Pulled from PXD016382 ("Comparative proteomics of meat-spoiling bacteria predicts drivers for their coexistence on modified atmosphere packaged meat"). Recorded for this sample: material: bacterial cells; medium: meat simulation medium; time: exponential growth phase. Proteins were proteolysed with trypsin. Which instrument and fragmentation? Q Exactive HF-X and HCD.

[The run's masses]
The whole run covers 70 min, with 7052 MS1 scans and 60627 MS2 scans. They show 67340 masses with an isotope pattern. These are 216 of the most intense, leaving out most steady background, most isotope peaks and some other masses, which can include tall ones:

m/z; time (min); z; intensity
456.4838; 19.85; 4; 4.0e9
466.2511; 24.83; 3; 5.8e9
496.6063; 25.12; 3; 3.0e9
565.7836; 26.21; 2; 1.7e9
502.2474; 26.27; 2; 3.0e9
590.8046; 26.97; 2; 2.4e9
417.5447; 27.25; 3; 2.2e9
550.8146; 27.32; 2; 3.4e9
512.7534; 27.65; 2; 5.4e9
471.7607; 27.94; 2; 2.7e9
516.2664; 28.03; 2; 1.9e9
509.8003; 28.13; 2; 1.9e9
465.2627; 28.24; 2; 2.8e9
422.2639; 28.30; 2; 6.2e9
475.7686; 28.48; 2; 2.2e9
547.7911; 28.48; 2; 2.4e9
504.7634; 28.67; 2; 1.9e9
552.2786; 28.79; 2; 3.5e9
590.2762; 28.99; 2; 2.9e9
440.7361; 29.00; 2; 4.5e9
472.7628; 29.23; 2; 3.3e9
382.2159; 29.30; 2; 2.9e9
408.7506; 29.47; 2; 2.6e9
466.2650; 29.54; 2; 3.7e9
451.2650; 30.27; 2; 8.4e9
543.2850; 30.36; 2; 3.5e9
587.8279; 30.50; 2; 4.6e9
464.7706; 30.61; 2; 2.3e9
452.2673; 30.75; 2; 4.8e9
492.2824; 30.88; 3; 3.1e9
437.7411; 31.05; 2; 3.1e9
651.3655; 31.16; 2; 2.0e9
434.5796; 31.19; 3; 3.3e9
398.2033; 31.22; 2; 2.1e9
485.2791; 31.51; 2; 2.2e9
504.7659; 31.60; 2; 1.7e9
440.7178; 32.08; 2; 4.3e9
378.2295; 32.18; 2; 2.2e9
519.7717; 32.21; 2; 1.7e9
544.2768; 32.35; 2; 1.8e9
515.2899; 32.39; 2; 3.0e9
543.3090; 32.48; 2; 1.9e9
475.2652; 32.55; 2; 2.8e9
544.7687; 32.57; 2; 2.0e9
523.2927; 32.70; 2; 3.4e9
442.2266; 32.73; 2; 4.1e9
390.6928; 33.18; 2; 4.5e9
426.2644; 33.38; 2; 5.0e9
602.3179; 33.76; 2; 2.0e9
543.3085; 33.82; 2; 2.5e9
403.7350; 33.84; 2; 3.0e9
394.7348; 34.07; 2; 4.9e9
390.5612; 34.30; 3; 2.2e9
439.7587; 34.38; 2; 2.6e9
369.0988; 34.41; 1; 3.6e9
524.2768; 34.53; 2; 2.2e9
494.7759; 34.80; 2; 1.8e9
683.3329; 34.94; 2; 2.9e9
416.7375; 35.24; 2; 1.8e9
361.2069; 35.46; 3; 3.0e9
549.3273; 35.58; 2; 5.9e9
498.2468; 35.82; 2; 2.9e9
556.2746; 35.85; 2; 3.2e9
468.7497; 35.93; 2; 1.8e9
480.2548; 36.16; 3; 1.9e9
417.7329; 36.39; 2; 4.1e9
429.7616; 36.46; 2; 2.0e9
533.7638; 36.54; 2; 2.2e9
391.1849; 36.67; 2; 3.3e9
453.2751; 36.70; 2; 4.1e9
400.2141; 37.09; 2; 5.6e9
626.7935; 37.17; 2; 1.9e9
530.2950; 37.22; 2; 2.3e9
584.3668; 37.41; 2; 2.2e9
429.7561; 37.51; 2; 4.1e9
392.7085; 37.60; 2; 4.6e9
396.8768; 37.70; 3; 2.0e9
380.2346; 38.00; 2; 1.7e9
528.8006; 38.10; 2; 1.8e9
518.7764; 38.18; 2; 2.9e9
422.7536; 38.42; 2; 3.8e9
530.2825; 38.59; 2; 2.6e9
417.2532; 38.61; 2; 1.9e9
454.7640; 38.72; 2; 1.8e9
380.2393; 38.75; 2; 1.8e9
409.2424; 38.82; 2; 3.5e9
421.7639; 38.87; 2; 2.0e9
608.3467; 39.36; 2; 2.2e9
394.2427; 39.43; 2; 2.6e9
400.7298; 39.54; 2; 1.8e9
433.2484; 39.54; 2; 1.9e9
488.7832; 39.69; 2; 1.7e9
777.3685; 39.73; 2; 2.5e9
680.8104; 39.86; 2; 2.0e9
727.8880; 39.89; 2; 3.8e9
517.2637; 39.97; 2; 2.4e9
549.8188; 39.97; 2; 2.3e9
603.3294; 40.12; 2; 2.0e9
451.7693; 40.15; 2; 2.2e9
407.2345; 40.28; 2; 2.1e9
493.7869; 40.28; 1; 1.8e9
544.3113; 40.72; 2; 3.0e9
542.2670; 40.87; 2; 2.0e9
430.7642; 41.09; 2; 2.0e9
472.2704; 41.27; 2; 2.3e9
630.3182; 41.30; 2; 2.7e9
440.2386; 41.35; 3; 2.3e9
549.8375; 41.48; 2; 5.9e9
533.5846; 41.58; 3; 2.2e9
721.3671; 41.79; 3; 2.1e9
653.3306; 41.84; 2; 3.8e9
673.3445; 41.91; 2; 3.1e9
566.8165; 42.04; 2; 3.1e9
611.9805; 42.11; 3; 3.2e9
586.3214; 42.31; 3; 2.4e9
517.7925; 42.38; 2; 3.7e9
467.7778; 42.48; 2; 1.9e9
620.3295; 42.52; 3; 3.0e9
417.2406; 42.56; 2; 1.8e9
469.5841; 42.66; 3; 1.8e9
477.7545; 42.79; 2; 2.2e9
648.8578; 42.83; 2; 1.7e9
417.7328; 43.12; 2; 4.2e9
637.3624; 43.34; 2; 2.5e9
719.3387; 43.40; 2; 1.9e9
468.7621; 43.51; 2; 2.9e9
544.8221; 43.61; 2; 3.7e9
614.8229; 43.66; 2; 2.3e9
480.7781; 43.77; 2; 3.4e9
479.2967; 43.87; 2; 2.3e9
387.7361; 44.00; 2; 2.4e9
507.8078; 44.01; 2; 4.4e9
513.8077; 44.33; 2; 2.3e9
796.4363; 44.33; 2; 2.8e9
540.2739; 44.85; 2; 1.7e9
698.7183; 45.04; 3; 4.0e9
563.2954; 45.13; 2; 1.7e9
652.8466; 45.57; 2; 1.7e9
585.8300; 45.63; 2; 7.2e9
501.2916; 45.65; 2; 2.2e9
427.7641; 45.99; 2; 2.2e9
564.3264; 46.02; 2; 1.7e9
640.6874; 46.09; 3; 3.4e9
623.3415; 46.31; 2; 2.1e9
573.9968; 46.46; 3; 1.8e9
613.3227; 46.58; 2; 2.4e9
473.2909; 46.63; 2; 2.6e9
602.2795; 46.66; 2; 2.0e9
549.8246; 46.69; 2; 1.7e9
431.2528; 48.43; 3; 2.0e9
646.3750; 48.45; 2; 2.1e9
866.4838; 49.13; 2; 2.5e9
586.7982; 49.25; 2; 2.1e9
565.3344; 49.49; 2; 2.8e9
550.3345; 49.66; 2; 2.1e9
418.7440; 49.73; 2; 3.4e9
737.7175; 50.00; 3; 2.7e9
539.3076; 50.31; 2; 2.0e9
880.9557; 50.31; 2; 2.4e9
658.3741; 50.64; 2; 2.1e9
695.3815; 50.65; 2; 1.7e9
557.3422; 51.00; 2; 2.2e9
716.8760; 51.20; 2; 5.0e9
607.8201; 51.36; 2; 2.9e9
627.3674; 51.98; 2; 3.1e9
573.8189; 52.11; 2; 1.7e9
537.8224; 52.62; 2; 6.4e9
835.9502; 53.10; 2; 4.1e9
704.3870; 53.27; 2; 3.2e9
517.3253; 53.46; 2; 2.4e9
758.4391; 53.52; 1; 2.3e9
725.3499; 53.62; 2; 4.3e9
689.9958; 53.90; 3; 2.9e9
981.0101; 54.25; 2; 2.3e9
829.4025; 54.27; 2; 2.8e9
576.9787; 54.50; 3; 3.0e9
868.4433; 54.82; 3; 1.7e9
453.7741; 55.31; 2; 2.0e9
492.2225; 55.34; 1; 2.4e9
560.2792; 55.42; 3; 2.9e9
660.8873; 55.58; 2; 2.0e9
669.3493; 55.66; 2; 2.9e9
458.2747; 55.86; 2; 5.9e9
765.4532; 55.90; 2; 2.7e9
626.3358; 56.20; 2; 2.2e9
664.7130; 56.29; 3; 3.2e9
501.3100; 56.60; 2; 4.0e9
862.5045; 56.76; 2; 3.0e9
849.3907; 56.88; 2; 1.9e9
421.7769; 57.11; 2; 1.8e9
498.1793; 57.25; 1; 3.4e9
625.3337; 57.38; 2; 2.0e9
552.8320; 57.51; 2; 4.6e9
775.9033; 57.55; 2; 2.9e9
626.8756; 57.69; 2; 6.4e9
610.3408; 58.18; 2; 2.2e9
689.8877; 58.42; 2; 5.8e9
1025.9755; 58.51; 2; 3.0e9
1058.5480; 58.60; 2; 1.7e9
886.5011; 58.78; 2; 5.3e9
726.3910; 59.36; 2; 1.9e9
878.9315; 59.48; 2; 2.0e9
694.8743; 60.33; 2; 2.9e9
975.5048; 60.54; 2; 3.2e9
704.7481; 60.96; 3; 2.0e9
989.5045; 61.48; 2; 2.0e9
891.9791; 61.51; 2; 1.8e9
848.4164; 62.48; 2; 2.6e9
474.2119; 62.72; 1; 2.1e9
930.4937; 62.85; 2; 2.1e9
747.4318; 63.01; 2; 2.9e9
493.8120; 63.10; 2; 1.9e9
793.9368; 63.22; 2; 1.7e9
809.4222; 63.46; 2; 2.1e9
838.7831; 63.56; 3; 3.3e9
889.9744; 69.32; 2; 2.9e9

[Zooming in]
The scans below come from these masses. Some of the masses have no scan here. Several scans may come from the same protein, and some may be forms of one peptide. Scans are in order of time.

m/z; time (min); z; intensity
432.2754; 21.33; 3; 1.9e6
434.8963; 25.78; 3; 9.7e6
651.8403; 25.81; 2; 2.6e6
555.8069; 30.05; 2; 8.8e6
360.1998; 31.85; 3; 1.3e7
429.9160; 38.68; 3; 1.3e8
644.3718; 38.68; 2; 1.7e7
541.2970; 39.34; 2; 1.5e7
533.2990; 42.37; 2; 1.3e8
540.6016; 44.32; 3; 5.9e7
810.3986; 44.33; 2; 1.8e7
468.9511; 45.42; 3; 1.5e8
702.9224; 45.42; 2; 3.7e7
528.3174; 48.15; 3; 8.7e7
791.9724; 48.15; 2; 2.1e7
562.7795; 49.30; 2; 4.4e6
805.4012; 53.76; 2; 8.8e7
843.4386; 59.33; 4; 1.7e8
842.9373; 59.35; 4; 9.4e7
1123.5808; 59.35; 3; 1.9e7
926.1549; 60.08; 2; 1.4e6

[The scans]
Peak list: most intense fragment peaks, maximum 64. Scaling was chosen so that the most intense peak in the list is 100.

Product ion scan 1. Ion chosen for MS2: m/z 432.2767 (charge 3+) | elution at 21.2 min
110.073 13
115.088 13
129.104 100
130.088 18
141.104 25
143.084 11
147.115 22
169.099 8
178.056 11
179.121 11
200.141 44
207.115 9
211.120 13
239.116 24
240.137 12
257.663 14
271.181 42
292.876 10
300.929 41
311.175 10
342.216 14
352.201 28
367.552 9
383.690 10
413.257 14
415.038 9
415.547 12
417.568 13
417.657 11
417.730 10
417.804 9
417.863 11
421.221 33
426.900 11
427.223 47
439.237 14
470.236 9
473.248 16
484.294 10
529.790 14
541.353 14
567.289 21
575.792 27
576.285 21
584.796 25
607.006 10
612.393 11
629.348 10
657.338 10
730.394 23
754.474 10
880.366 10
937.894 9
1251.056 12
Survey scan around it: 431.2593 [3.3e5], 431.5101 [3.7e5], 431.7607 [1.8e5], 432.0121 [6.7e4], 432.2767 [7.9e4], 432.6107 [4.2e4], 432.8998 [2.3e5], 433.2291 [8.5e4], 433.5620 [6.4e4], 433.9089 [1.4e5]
Interpreted peaks: none
Proposed peptide: unknown

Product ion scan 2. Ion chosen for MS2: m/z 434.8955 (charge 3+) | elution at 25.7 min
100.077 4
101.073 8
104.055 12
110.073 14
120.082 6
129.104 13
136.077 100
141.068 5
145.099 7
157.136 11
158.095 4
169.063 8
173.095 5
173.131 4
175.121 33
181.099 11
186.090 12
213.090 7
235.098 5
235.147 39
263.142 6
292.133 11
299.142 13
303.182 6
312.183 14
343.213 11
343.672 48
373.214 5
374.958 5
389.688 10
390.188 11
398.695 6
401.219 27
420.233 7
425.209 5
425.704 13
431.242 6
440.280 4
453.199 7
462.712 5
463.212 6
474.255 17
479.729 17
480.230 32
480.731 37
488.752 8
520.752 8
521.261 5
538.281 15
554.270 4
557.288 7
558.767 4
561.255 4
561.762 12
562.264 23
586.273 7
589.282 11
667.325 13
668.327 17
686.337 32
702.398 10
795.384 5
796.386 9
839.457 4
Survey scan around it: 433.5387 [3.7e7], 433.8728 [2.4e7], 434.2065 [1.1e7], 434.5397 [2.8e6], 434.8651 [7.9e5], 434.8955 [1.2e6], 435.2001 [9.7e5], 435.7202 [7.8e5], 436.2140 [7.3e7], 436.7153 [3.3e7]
Interpreted peaks: 101.073 (Imm-Q), 110.073 (Imm-H), 136.077 (Imm-Y), 145.099 (a2), 158.095 (y1-NH3), 173.095 (b2), 175.121 (y1), 303.182 (y3), 420.233 (y8²⁺), 431.242 (y4), 557.288 (y10-NH3²⁺), 702.398 (y7), 839.457 (y8)
Proposed peptide: ATQYHGTLQAGR (prob. 0.99)
Source protein: 8-oxo-dGTP diphosphatase (KII88_04365, A0AB35FYL2)

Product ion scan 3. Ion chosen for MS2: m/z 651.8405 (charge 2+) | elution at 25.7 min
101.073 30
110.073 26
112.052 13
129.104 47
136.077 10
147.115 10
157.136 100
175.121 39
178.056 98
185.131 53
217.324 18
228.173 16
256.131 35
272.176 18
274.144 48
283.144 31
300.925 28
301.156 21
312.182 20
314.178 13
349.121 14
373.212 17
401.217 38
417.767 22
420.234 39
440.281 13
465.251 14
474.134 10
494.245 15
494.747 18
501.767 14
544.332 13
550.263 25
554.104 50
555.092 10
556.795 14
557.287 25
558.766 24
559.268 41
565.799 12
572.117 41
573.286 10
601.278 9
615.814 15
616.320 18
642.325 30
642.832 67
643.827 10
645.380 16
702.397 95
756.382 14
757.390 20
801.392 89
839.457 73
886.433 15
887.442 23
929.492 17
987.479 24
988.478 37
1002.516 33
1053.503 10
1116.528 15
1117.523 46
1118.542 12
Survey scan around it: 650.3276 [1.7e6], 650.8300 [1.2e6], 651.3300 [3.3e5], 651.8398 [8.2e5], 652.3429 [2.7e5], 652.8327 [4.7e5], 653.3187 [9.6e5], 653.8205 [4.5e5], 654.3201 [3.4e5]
Same neutral mass as scan 2, at another charge and at about the same time. The peaks in common include scan 2's y1, y7, y8 and y8²⁺.
Interpreted peaks: 101.073 (Imm-Q), 110.073 (Imm-H), 136.077 (Imm-Y), 175.121 (y1), 283.144 (b3-H2O), 301.156 (b3), 420.234 (y8²⁺), 501.767 (y9²⁺), 544.332 (y5), 556.795 (y10-H2O²⁺), 557.287 (y10-NH3²⁺), 565.799 (y10²⁺), 573.286 (a5), 601.278 (b5), 616.320 (y11²⁺), 642.832 (precursor-H2O²⁺), 645.380 (y6), 702.397 (y7), 839.457 (y8), 1002.516 (y9)
Proposed peptide: ATQYHGTLQAGR (prob. 0.99)
Source protein: 8-oxo-dGTP diphosphatase (KII88_04365, A0AB35FYL2)

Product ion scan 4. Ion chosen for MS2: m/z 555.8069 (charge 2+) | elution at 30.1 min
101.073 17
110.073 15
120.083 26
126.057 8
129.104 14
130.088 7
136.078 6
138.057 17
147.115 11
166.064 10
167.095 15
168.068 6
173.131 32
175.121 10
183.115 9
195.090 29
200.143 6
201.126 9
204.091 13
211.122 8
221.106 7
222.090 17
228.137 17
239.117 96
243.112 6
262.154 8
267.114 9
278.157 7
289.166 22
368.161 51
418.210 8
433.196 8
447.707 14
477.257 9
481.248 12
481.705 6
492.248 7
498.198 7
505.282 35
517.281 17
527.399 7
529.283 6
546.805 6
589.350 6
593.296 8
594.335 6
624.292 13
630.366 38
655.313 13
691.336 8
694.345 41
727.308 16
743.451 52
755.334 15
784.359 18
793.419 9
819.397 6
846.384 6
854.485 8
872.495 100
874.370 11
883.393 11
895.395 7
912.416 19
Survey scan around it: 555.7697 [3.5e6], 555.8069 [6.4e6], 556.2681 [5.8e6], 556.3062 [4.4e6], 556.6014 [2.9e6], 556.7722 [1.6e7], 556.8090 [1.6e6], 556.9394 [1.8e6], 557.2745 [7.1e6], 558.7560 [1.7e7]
Interpreted peaks: 110.073 (Imm-H), 175.121 (y1), 211.122 (a2), 221.106 (b2-H2O), 239.117 (b2), 267.114 (HE internal), 289.166 (y2), 368.161 (b3), 418.210 (y3), 481.248 (b4), 505.282 (y8²⁺), 517.281 (y4), 546.805 (precursor-H2O²⁺), 594.335 (b5), 630.366 (y5), 743.451 (y6), 854.485 (y7-H2O), 872.495 (y7)
Proposed peptide: THEILVENR (prob. 0.99)
Source protein: 8-oxo-dGTP diphosphatase (KII88_04365, A0AB35FYL2)

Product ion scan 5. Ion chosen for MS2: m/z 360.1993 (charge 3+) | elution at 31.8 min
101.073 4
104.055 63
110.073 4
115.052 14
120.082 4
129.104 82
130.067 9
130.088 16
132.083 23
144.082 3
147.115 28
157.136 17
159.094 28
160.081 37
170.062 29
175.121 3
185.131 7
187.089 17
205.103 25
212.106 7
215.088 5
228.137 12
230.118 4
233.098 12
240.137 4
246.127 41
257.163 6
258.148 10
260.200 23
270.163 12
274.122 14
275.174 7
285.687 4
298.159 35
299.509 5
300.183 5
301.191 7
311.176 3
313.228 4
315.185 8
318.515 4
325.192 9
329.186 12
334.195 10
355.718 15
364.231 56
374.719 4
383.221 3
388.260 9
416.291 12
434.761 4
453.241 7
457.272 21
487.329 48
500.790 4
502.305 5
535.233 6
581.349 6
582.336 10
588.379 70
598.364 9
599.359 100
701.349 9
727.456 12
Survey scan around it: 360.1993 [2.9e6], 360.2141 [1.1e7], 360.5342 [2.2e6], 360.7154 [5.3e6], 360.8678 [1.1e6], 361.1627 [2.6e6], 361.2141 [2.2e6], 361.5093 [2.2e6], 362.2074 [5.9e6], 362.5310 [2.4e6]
Interpreted peaks: none
Proposed peptide: unassigned

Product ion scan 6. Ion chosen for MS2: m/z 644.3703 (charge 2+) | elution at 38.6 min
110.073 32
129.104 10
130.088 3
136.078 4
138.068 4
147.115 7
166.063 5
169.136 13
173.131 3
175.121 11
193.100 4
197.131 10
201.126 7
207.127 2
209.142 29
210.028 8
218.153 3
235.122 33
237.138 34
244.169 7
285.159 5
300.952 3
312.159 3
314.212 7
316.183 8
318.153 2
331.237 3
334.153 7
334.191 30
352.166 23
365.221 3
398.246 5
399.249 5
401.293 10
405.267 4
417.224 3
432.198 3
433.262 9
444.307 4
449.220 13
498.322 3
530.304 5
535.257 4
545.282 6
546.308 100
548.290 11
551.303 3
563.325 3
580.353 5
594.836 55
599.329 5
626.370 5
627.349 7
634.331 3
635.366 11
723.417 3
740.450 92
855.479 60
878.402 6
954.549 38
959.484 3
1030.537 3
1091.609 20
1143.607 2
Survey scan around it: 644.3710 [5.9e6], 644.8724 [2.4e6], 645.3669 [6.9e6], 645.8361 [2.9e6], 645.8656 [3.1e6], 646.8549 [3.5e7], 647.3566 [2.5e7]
Interpreted peaks: 110.073 (Imm-H), 169.136 (a2), 175.121 (y1), 197.131 (b2), 207.127 (PH-CO internal), 209.142 (HV-CO internal), 235.122 (PH internal), 237.138 (HV internal), 312.159 (VDP internal), 316.183 (b3-H2O), 334.191 (b3), 352.166 (HVD internal), 405.267 (a4), 417.224 (y3), 433.262 (b4), 449.220 (PHVD internal), 546.308 (y9²⁺), 548.290 (b5), 594.836 (y10²⁺), 626.370 (y5-NH3), 635.366 (precursor-H2O²⁺), 723.417 (y6-NH3), 740.450 (y6), 855.479 (y7), 954.549 (y8), 1091.609 (y9)
Proposed peptide: VPHVDPILNQR (prob. 0.99)
Source protein: Mannose-6-phosphate isomerase (KII88_09035, A0AB35G1C0)

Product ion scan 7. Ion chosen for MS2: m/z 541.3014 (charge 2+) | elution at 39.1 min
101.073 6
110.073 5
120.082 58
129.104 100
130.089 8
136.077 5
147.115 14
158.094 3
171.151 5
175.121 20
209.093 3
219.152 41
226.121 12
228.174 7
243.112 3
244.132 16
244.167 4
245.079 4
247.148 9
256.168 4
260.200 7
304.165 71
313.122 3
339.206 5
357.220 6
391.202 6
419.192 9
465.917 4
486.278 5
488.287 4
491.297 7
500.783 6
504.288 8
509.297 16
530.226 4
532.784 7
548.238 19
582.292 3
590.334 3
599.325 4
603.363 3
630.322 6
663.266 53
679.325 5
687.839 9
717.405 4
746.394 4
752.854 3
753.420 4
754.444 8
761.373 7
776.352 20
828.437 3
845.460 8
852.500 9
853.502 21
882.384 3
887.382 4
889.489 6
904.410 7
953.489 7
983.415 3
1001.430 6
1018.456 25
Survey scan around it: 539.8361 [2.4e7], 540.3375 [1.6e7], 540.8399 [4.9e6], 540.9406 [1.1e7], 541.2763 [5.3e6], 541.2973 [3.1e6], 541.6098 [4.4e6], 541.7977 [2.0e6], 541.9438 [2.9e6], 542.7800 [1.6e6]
Interpreted peaks: 120.082 (Imm-F), 129.104 (y1-H2O), 130.089 (y1-NH3), 147.115 (y1), 260.200 (y2), 532.784 (precursor-NH3²⁺), 953.489 (y8)
Proposed peptide: KGDNFIM[Oxidation]LK (prob. 0.90)
Source protein: Mannose-6-phosphate isomerase (KII88_09035, A0AB35G1C0)

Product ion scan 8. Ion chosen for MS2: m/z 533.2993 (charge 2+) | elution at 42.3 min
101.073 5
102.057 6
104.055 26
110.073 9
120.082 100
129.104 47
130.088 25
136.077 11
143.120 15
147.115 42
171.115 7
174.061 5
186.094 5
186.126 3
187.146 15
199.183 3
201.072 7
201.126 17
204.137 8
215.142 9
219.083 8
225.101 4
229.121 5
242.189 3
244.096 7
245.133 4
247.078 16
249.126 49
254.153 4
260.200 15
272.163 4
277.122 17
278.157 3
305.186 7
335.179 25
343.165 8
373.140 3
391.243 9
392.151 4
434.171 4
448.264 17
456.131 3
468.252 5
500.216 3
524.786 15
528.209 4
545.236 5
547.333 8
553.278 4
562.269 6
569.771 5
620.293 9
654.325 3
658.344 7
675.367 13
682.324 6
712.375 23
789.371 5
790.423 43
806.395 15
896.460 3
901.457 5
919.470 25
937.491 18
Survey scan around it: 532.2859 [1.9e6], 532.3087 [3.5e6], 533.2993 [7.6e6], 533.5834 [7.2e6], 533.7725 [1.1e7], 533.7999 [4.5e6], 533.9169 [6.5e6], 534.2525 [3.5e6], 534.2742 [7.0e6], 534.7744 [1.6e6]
Against scan 7, this peptide measures about 16.00 Da lighter. Shared peaks include that scan's y1 and y2. Shifted by that mass: scan 7's y8 to 937.491.
Interpreted peaks: 104.055 (Imm-M), 120.082 (Imm-F), 129.104 (y1-H2O), 130.088 (y1-NH3), 147.115 (y1), 186.126 (b2), 242.189 (y2-H2O), 260.200 (y2), 391.243 (y3), 434.171 (GDNF internal), 524.786 (precursor-NH3²⁺), 545.236 (b5-NH3), 562.269 (b5), 789.371 (b7-NH3), 806.395 (b7), 937.491 (y8)
Proposed peptide: KGDNFIMLK (prob. 0.99)
Source protein: Mannose-6-phosphate isomerase (KII88_09035, A0AB35G1C0)
Likely interfering peptide: FEDQVIGMK, 2+, precursor 533.77. Ions: 277.122 (b2), 278.157 (y2), 335.179 (y3), 392.151 (b3), 448.264 (y4), 547.333 (y5), 790.423 (y7), 919.470 (y8)

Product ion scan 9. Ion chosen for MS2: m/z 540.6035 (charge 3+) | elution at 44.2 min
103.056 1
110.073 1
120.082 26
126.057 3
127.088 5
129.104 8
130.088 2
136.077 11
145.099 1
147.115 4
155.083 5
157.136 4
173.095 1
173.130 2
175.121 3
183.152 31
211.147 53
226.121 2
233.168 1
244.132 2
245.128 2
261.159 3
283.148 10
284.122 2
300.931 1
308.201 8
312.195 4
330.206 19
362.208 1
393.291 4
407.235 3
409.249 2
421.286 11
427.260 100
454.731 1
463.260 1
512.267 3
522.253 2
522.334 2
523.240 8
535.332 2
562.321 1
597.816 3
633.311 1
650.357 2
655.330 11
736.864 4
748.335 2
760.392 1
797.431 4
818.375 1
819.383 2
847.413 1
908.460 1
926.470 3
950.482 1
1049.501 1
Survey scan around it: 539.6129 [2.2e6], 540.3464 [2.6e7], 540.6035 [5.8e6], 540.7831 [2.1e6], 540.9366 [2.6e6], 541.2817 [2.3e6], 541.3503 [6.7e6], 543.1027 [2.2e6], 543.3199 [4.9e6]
Interpreted peaks: 120.082 (Imm-F), 129.104 (y1-H2O), 130.088 (y1-NH3), 136.077 (Imm-Y), 147.115 (y1), 173.095 (y3-NH3²⁺), 244.132 (y2-NH3), 261.159 (y2), 283.148 (a2), 362.208 (y3), 463.260 (y4), 562.321 (y5), 597.816 (y10²⁺), 655.330 (y11²⁺), 736.864 (y12²⁺)
Proposed peptide: FYDFDRVDVTTNK (prob. 0.99)
Source protein: Mannose-6-phosphate isomerase (KII88_09035, A0AB35G1C0)

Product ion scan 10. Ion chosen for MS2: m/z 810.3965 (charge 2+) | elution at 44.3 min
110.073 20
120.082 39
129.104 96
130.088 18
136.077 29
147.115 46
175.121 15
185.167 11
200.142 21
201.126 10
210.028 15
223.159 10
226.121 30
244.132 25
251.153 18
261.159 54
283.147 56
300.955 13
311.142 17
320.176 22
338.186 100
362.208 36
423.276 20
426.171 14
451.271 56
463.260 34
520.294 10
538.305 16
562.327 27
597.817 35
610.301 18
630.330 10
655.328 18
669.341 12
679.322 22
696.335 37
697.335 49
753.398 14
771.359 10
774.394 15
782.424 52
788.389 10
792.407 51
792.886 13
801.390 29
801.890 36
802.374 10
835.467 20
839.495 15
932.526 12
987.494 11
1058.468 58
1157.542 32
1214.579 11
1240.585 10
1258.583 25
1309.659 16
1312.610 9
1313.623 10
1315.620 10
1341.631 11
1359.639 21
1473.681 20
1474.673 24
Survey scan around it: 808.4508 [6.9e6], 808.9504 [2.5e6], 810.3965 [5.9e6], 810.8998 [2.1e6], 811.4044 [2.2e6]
Same neutral mass as scan 9, at another charge and at about the same time. The peaks in common include scan 9's y1, y2, y3, y4, y5, y10²⁺ and y11²⁺.
Interpreted peaks: 120.082 (Imm-F), 129.104 (y1-H2O), 130.088 (y1-NH3), 136.077 (Imm-Y), 147.115 (y1), 201.126 (VT internal), 244.132 (y2-NH3), 261.159 (y2), 283.147 (a2), 311.142 (b2), 362.208 (y3), 426.171 (b3), 463.260 (y4), 562.327 (y5), 597.817 (y10²⁺), 655.328 (y11²⁺), 801.390 (precursor-H2O²⁺), 801.890 (precursor-NH3²⁺), 932.526 (y8), 1058.468 (b8), 1157.542 (b9), 1240.585 (b10-H2O), 1258.583 (b10), 1309.659 (y11), 1341.631 (b11-H2O), 1359.639 (b11), 1473.681 (b12), 1474.673 (b12 13C)
Proposed peptide: FYDFDRVDVTTNK (prob. 0.99)
Source protein: Mannose-6-phosphate isomerase (KII88_09035, A0AB35G1C0)

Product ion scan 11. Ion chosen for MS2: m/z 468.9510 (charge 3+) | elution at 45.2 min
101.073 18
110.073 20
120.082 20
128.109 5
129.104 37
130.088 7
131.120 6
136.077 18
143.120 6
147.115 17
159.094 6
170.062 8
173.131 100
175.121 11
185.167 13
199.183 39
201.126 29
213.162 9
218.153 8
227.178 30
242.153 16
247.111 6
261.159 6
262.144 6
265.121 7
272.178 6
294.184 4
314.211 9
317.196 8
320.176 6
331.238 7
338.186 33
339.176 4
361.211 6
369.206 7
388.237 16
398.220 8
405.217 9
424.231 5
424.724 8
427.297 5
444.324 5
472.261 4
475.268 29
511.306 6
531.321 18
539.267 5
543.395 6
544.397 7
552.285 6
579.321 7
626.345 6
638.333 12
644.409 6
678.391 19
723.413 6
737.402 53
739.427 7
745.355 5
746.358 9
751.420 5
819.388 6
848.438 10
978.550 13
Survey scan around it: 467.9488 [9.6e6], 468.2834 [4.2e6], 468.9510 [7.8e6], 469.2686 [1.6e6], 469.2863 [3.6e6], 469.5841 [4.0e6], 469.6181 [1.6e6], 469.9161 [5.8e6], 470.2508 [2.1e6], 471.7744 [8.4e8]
Interpreted peaks: 101.073 (Imm-Q), 110.073 (Imm-H), 129.104 (y1-H2O), 130.088 (y1-NH3), 147.115 (y1), 173.131 (a2), 201.126 (b2), 261.159 (y2), 314.211 (b3), 369.206 (y6²⁺), 398.220 (y3), 424.231 (y7-H2O²⁺), 424.724 (y7-NH3²⁺), 427.297 (b4), 511.306 (y4), 737.402 (y6), 848.438 (y7-NH3), 978.550 (y8)
Proposed peptide: TVLILQPELHNK (prob. 0.99)
Source protein: Mannose-6-phosphate isomerase (KII88_09035, A0AB35G1C0)
Likely interfering peptide: LDRDTSGIVLLAK, 3+, precursor 467.61. Ions: 218.153 (y2), 331.238 (y3), 444.324 (y4), 543.395 (y5), 745.355 (b7)

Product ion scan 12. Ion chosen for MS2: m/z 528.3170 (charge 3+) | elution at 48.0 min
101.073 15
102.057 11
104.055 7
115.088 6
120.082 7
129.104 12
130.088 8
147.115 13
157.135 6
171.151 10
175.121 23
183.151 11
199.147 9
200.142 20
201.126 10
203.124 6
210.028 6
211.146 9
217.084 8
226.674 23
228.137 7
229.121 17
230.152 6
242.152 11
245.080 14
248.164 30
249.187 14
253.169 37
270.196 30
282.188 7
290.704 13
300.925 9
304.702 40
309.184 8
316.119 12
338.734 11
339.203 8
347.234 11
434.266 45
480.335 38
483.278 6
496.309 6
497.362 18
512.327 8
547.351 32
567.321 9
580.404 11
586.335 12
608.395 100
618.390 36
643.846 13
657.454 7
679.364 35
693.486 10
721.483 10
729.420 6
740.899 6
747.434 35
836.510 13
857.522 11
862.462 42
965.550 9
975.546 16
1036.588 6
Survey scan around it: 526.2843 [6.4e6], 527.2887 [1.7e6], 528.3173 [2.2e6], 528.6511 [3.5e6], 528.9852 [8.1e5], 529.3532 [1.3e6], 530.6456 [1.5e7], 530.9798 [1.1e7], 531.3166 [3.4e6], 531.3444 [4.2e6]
Interpreted peaks: 101.073 (Imm-Q), 102.057 (Imm-E), 129.104 (y1-H2O), 130.088 (y1-NH3), 147.115 (y1), 175.121 (b3-H2O²⁺), 183.151 (PL-CO internal), 201.126 (IS internal), 211.146 (PL internal), 217.084 (DE-CO internal), 229.121 (ID internal), 230.152 (y2-H2O), 242.152 (LQ internal), 245.080 (DE internal), 248.164 (y2), 253.169 (b2-NH3), 270.196 (b2), 304.702 (b5²⁺), 316.119 (DEA internal), 347.234 (y3), 434.266 (y4), 480.335 (b4), 483.278 (b8²⁺), 547.351 (y5), 567.321 (PLQID internal), 580.404 (a5), 608.395 (b5), 618.390 (y6), 693.486 (a6), 721.483 (b6), 729.420 (y7-H2O), 747.434 (y7), 836.510 (b7), 862.462 (y8), 965.550 (b8), 975.546 (y9), 1036.588 (b9)
Proposed peptide: LRPLQIDEAISVTK (prob. 0.99)
Source protein: Mannose-6-phosphate isomerase (KII88_09035, A0AB35G1C0)

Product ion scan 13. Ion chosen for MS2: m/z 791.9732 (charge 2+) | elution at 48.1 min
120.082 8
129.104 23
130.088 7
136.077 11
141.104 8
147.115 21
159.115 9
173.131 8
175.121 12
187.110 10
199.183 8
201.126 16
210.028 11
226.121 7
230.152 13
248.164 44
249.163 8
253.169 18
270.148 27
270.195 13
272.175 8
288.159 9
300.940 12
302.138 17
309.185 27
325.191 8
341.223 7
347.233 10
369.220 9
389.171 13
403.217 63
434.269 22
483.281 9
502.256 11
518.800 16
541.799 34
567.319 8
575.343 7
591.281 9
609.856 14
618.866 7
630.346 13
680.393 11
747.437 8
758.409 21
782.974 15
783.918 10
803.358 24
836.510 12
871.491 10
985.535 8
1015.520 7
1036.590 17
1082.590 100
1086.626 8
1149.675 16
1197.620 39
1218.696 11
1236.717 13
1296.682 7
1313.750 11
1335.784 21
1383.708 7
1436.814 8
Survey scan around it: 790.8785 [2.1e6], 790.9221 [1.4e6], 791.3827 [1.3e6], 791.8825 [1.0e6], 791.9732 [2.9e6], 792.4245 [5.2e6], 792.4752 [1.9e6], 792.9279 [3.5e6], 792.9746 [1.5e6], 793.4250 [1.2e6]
The same neutral mass as scan 12, at another charge and at about the same time. The peaks in common include that scan's b7, b8²⁺, b9, y1, y2, y3, y4 and y7.
Interpreted peaks: 129.104 (y1-H2O), 130.088 (y1-NH3), 147.115 (y1), 230.152 (y2-H2O), 248.164 (y2), 253.169 (b2-NH3), 270.195 (b2), 347.233 (y3), 434.269 (y4), 483.281 (b8²⁺), 518.800 (b9²⁺), 567.319 (PLQID internal), 575.343 (b10²⁺), 609.856 (b11-H2O²⁺), 618.866 (b11²⁺), 747.437 (y7), 782.974 (precursor-H2O²⁺), 836.510 (b7), 1036.590 (b9), 1149.675 (b10), 1218.696 (b11-H2O), 1236.717 (b11), 1313.750 (y12), 1335.784 (b12), 1436.814 (b13)
Proposed peptide: LRPLQIDEAISVTK (prob. 0.99)
Source protein: Mannose-6-phosphate isomerase (KII88_09035, A0AB35G1C0)
Likely interfering peptide: LSSVDPNLQNIPMR, 2+, precursor 792.42. Ions: 175.121 (y1), 201.126 (b2), 288.159 (b3), 403.217 (y3), 502.256 (b5), 630.346 (y5), 758.409 (y6), 871.491 (y7), 985.535 (y8), 1082.590 (y9), 1197.620 (y10), 1296.682 (y11)

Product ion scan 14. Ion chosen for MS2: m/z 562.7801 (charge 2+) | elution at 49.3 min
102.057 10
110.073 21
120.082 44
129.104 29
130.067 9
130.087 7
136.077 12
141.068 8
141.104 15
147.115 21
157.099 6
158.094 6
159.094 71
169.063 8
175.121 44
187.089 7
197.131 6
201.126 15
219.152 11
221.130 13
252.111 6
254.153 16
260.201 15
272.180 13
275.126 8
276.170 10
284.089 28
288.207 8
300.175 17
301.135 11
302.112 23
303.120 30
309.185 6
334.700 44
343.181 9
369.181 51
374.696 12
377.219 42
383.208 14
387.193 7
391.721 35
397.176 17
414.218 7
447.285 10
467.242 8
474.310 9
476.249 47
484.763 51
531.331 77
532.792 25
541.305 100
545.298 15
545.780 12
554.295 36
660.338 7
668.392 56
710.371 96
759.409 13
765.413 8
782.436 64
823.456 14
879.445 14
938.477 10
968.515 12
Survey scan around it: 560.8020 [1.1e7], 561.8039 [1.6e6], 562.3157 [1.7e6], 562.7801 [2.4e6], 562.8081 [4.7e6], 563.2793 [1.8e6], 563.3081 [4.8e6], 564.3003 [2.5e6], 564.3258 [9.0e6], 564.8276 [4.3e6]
Interpreted peaks: 102.057 (a1), 120.082 (Imm-F), 158.094 (y1-NH3), 159.094 (Imm-W), 169.063 (b2-H2O), 175.121 (y1), 276.170 (y2), 284.089 (b3-H2O), 377.219 (y3), 397.176 (b4-H2O), 710.371 (y5), 823.456 (y6), 938.477 (y7)
Proposed peptide: EGDIFWTTR (prob. 0.95)
Source protein: 8-oxo-dGTP diphosphatase (KII88_04365, A0AB35FYL2)

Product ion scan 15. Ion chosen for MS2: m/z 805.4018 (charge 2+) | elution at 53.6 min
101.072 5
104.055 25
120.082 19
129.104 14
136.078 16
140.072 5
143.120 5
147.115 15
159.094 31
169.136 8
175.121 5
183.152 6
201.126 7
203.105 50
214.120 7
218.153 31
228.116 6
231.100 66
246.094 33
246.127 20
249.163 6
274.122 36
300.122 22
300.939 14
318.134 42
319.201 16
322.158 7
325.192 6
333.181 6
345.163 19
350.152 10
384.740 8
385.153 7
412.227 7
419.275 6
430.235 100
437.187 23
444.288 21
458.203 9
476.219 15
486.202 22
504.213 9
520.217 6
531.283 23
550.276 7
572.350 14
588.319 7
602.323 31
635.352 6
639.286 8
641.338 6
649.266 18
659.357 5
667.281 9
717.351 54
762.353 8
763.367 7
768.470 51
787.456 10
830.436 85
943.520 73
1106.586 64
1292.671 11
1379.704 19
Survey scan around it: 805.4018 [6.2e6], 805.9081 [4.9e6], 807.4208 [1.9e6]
Interpreted peaks: 129.104 (y1-H2O), 136.078 (Imm-Y), 147.115 (y1), 159.094 (Imm-W), 201.126 (y2-NH3), 203.105 (a2), 218.153 (y2), 231.100 (b2), 246.127 (SW-CO internal), 274.122 (SW internal), 300.122 (b3-H2O), 318.134 (b3), 322.158 (WY-CO internal), 333.181 (y3), 350.152 (WY internal), 412.227 (y4-H2O), 430.235 (y4), 437.187 (SWY internal), 476.219 (a4), 486.202 (b4-H2O), 504.213 (b4), 531.283 (y5), 550.276 (SWYI internal), 602.323 (y6), 639.286 (a5), 649.266 (b5-H2O), 667.281 (b5), 717.351 (y7), 762.353 (b6-H2O), 830.436 (y8), 943.520 (y9), 1106.586 (y10), 1292.671 (y11), 1379.704 (y12)
Proposed peptide: TESWYILDATPDAK (prob. 0.99)
Source protein: Mannose-6-phosphate isomerase (KII88_09035, A0AB35G1C0)

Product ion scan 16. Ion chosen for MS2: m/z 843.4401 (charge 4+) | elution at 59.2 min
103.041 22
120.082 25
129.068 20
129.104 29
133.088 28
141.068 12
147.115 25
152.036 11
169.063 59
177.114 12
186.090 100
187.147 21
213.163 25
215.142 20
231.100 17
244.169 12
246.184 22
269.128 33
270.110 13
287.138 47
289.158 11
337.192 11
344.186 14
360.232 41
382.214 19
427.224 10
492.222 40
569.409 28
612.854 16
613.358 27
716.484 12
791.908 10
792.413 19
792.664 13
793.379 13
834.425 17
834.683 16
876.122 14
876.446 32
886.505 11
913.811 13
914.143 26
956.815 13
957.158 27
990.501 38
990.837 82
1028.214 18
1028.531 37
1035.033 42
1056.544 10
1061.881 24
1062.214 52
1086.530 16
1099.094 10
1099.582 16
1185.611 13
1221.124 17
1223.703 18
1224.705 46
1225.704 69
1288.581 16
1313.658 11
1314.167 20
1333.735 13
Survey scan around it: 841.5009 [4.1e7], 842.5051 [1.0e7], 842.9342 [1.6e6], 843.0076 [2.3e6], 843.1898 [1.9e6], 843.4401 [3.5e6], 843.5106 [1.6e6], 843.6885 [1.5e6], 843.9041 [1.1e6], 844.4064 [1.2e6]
Interpreted peaks: 120.082 (Imm-F), 129.104 (y1-H2O), 147.115 (y1), 169.063 (b2-NH3), 186.090 (b2), 246.184 (y2), 269.128 (b3-H2O), 270.110 (b3-NH3), 287.138 (b3), 344.186 (LTE internal), 382.214 (b4-H2O), 569.409 (y5), 716.484 (y6), 791.908 (y14²⁺), 792.413 (y14²⁺ 13C), 876.122 (y22³⁺), 913.811 (y23³⁺), 914.143 (y23³⁺ 13C), 956.815 (y24³⁺), 957.158 (y24³⁺ 13C), 990.501 (y25³⁺), 990.837 (y25³⁺ 13C), 1035.033 (y18²⁺), 1061.881 (y27³⁺), 1062.214 (y27³⁺ 13C), 1313.658 (y22²⁺), 1314.167 (y22²⁺ 13C)
Proposed peptide: GQTLTEIWNEKPELFGGHDENQEFPLLVK with an M+2 precursor (prob. 0.75) / GQTLTEIWN[Deamidated]EKPELFGGHDENQEFPLLVK with an M+1 precursor (prob. 0.15)
Source protein: Mannose-6-phosphate isomerase (KII88_09035, A0AB35G1C0)

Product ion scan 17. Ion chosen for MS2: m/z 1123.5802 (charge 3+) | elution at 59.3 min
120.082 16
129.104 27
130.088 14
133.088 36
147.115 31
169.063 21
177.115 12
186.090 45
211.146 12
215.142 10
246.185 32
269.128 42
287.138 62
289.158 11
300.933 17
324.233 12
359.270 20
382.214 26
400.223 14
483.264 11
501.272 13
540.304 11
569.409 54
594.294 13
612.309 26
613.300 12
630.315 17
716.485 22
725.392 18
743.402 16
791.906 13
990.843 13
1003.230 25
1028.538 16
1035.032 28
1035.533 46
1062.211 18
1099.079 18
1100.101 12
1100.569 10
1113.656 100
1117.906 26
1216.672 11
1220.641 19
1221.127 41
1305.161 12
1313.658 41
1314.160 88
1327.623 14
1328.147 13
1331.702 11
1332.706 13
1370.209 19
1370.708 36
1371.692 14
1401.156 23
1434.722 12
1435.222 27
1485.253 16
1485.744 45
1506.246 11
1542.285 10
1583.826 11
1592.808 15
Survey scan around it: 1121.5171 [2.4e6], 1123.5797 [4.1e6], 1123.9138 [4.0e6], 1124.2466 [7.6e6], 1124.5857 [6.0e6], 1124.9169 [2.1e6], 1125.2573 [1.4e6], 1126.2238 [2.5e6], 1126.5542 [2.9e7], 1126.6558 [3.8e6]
Interpreted peaks: 120.082 (Imm-F), 129.104 (y1-H2O), 130.088 (y1-NH3), 147.115 (y1), 169.063 (b2-NH3), 186.090 (b2), 211.146 (PL internal), 215.142 (TL internal), 246.185 (y2), 269.128 (b3-H2O), 287.138 (b3), 324.233 (PLL internal), 359.270 (y3), 382.214 (b4-H2O), 400.223 (b4), 483.264 (b5-H2O), 501.272 (b5), 569.409 (y5), 612.309 (b6-H2O), 630.315 (b6), 716.485 (y6), 725.392 (b7-H2O), 743.402 (b7), 791.906 (y14²⁺), 1035.032 (y18²⁺), 1035.533 (y18²⁺ 13C), 1099.079 (y19²⁺), 1117.906 (precursor-NH3³⁺), 1216.672 (y10), 1305.161 (y22-NH3²⁺), 1313.658 (y22²⁺), 1314.160 (y22²⁺ 13C), 1331.702 (y11), 1332.706 (y11 13C), 1370.209 (y23²⁺), 1370.708 (y23²⁺ 13C), 1434.722 (y24²⁺), 1435.222 (y24²⁺ 13C), 1485.253 (y25²⁺), 1485.744 (y25²⁺ 13C)
Proposed peptide: GQTLTEIWNEKPELFGGHDENQEFPLLVK (prob. 0.99)
Source protein: Mannose-6-phosphate isomerase (KII88_09035, A0AB35G1C0)

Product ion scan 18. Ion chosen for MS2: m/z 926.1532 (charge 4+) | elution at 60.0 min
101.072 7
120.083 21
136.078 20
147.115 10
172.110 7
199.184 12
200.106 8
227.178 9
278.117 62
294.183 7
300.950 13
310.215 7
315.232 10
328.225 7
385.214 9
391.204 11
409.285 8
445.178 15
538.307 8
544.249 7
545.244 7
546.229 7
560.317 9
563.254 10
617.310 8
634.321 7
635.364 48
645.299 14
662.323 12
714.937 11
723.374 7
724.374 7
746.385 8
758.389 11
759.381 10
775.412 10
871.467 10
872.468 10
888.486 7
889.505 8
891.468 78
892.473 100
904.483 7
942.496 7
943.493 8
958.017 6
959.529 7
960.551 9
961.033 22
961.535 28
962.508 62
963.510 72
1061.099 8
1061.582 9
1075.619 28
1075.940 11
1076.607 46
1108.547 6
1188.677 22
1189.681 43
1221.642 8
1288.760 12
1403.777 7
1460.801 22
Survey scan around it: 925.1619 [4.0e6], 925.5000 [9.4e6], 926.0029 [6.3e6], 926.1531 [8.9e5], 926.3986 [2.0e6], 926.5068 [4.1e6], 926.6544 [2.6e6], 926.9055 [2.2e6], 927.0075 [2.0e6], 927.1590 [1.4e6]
Interpreted peaks: none
Proposed peptide: unassigned

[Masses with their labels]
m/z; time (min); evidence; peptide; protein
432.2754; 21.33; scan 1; unassigned; -
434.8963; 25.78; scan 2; ATQYHGTLQAGR; 8-oxo-dGTP diphosphatase (A0AB35FYL2)
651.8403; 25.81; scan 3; ATQYHGTLQAGR; 8-oxo-dGTP diphosphatase (A0AB35FYL2)
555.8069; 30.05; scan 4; THEILVENR; 8-oxo-dGTP diphosphatase (A0AB35FYL2)
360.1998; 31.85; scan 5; unassigned; -
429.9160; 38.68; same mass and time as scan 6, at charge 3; VPHVDPILNQR; Mannose-6-phosphate isomerase (A0AB35G1C0)
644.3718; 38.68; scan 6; VPHVDPILNQR; Mannose-6-phosphate isomerase (A0AB35G1C0)
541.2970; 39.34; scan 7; KGDNFIM[Oxidation]LK; Mannose-6-phosphate isomerase (A0AB35G1C0)
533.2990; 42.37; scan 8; KGDNFIMLK; Mannose-6-phosphate isomerase (A0AB35G1C0)
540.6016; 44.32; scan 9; FYDFDRVDVTTNK; Mannose-6-phosphate isomerase (A0AB35G1C0)
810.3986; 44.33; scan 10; FYDFDRVDVTTNK; Mannose-6-phosphate isomerase (A0AB35G1C0)
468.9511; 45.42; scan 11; TVLILQPELHNK; Mannose-6-phosphate isomerase (A0AB35G1C0)
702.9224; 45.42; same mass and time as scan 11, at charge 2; TVLILQPELHNK; Mannose-6-phosphate isomerase (A0AB35G1C0)
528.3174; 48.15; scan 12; LRPLQIDEAISVTK; Mannose-6-phosphate isomerase (A0AB35G1C0)
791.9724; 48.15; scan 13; LRPLQIDEAISVTK; Mannose-6-phosphate isomerase (A0AB35G1C0)
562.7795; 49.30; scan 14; EGDIFWTTR; 8-oxo-dGTP diphosphatase (A0AB35FYL2)
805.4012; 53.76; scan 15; TESWYILDATPDAK; Mannose-6-phosphate isomerase (A0AB35G1C0)
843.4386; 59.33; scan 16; GQTLTEIWNEKPELFGGHDENQEFPLLVK with an M+2 precursor (uncertain); Mannose-6-phosphate isomerase (A0AB35G1C0)
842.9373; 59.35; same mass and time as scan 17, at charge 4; GQTLTEIWNEKPELFGGHDENQEFPLLVK; Mannose-6-phosphate isomerase (A0AB35G1C0)
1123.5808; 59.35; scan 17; GQTLTEIWNEKPELFGGHDENQEFPLLVK; Mannose-6-phosphate isomerase (A0AB35G1C0)
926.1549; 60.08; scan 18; unassigned; -

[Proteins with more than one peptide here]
- Scans 2, 3, 4 and 14: 3 peptides of 8-oxo-dGTP diphosphatase (KII88_04365, A0AB35FYL2). These scans cover residues 20-28 and 91-111 of its 153 residues.
- Scans 6, 7, 8, 9, 10, 11, 12, 13, 15, 16 and 17: 7 peptides of Mannose-6-phosphate isomerase (KII88_09035, A0AB35G1C0). These scans cover residues 2-13, 55-83, 109-122, 188-225 and 285-293 of its 326 residues.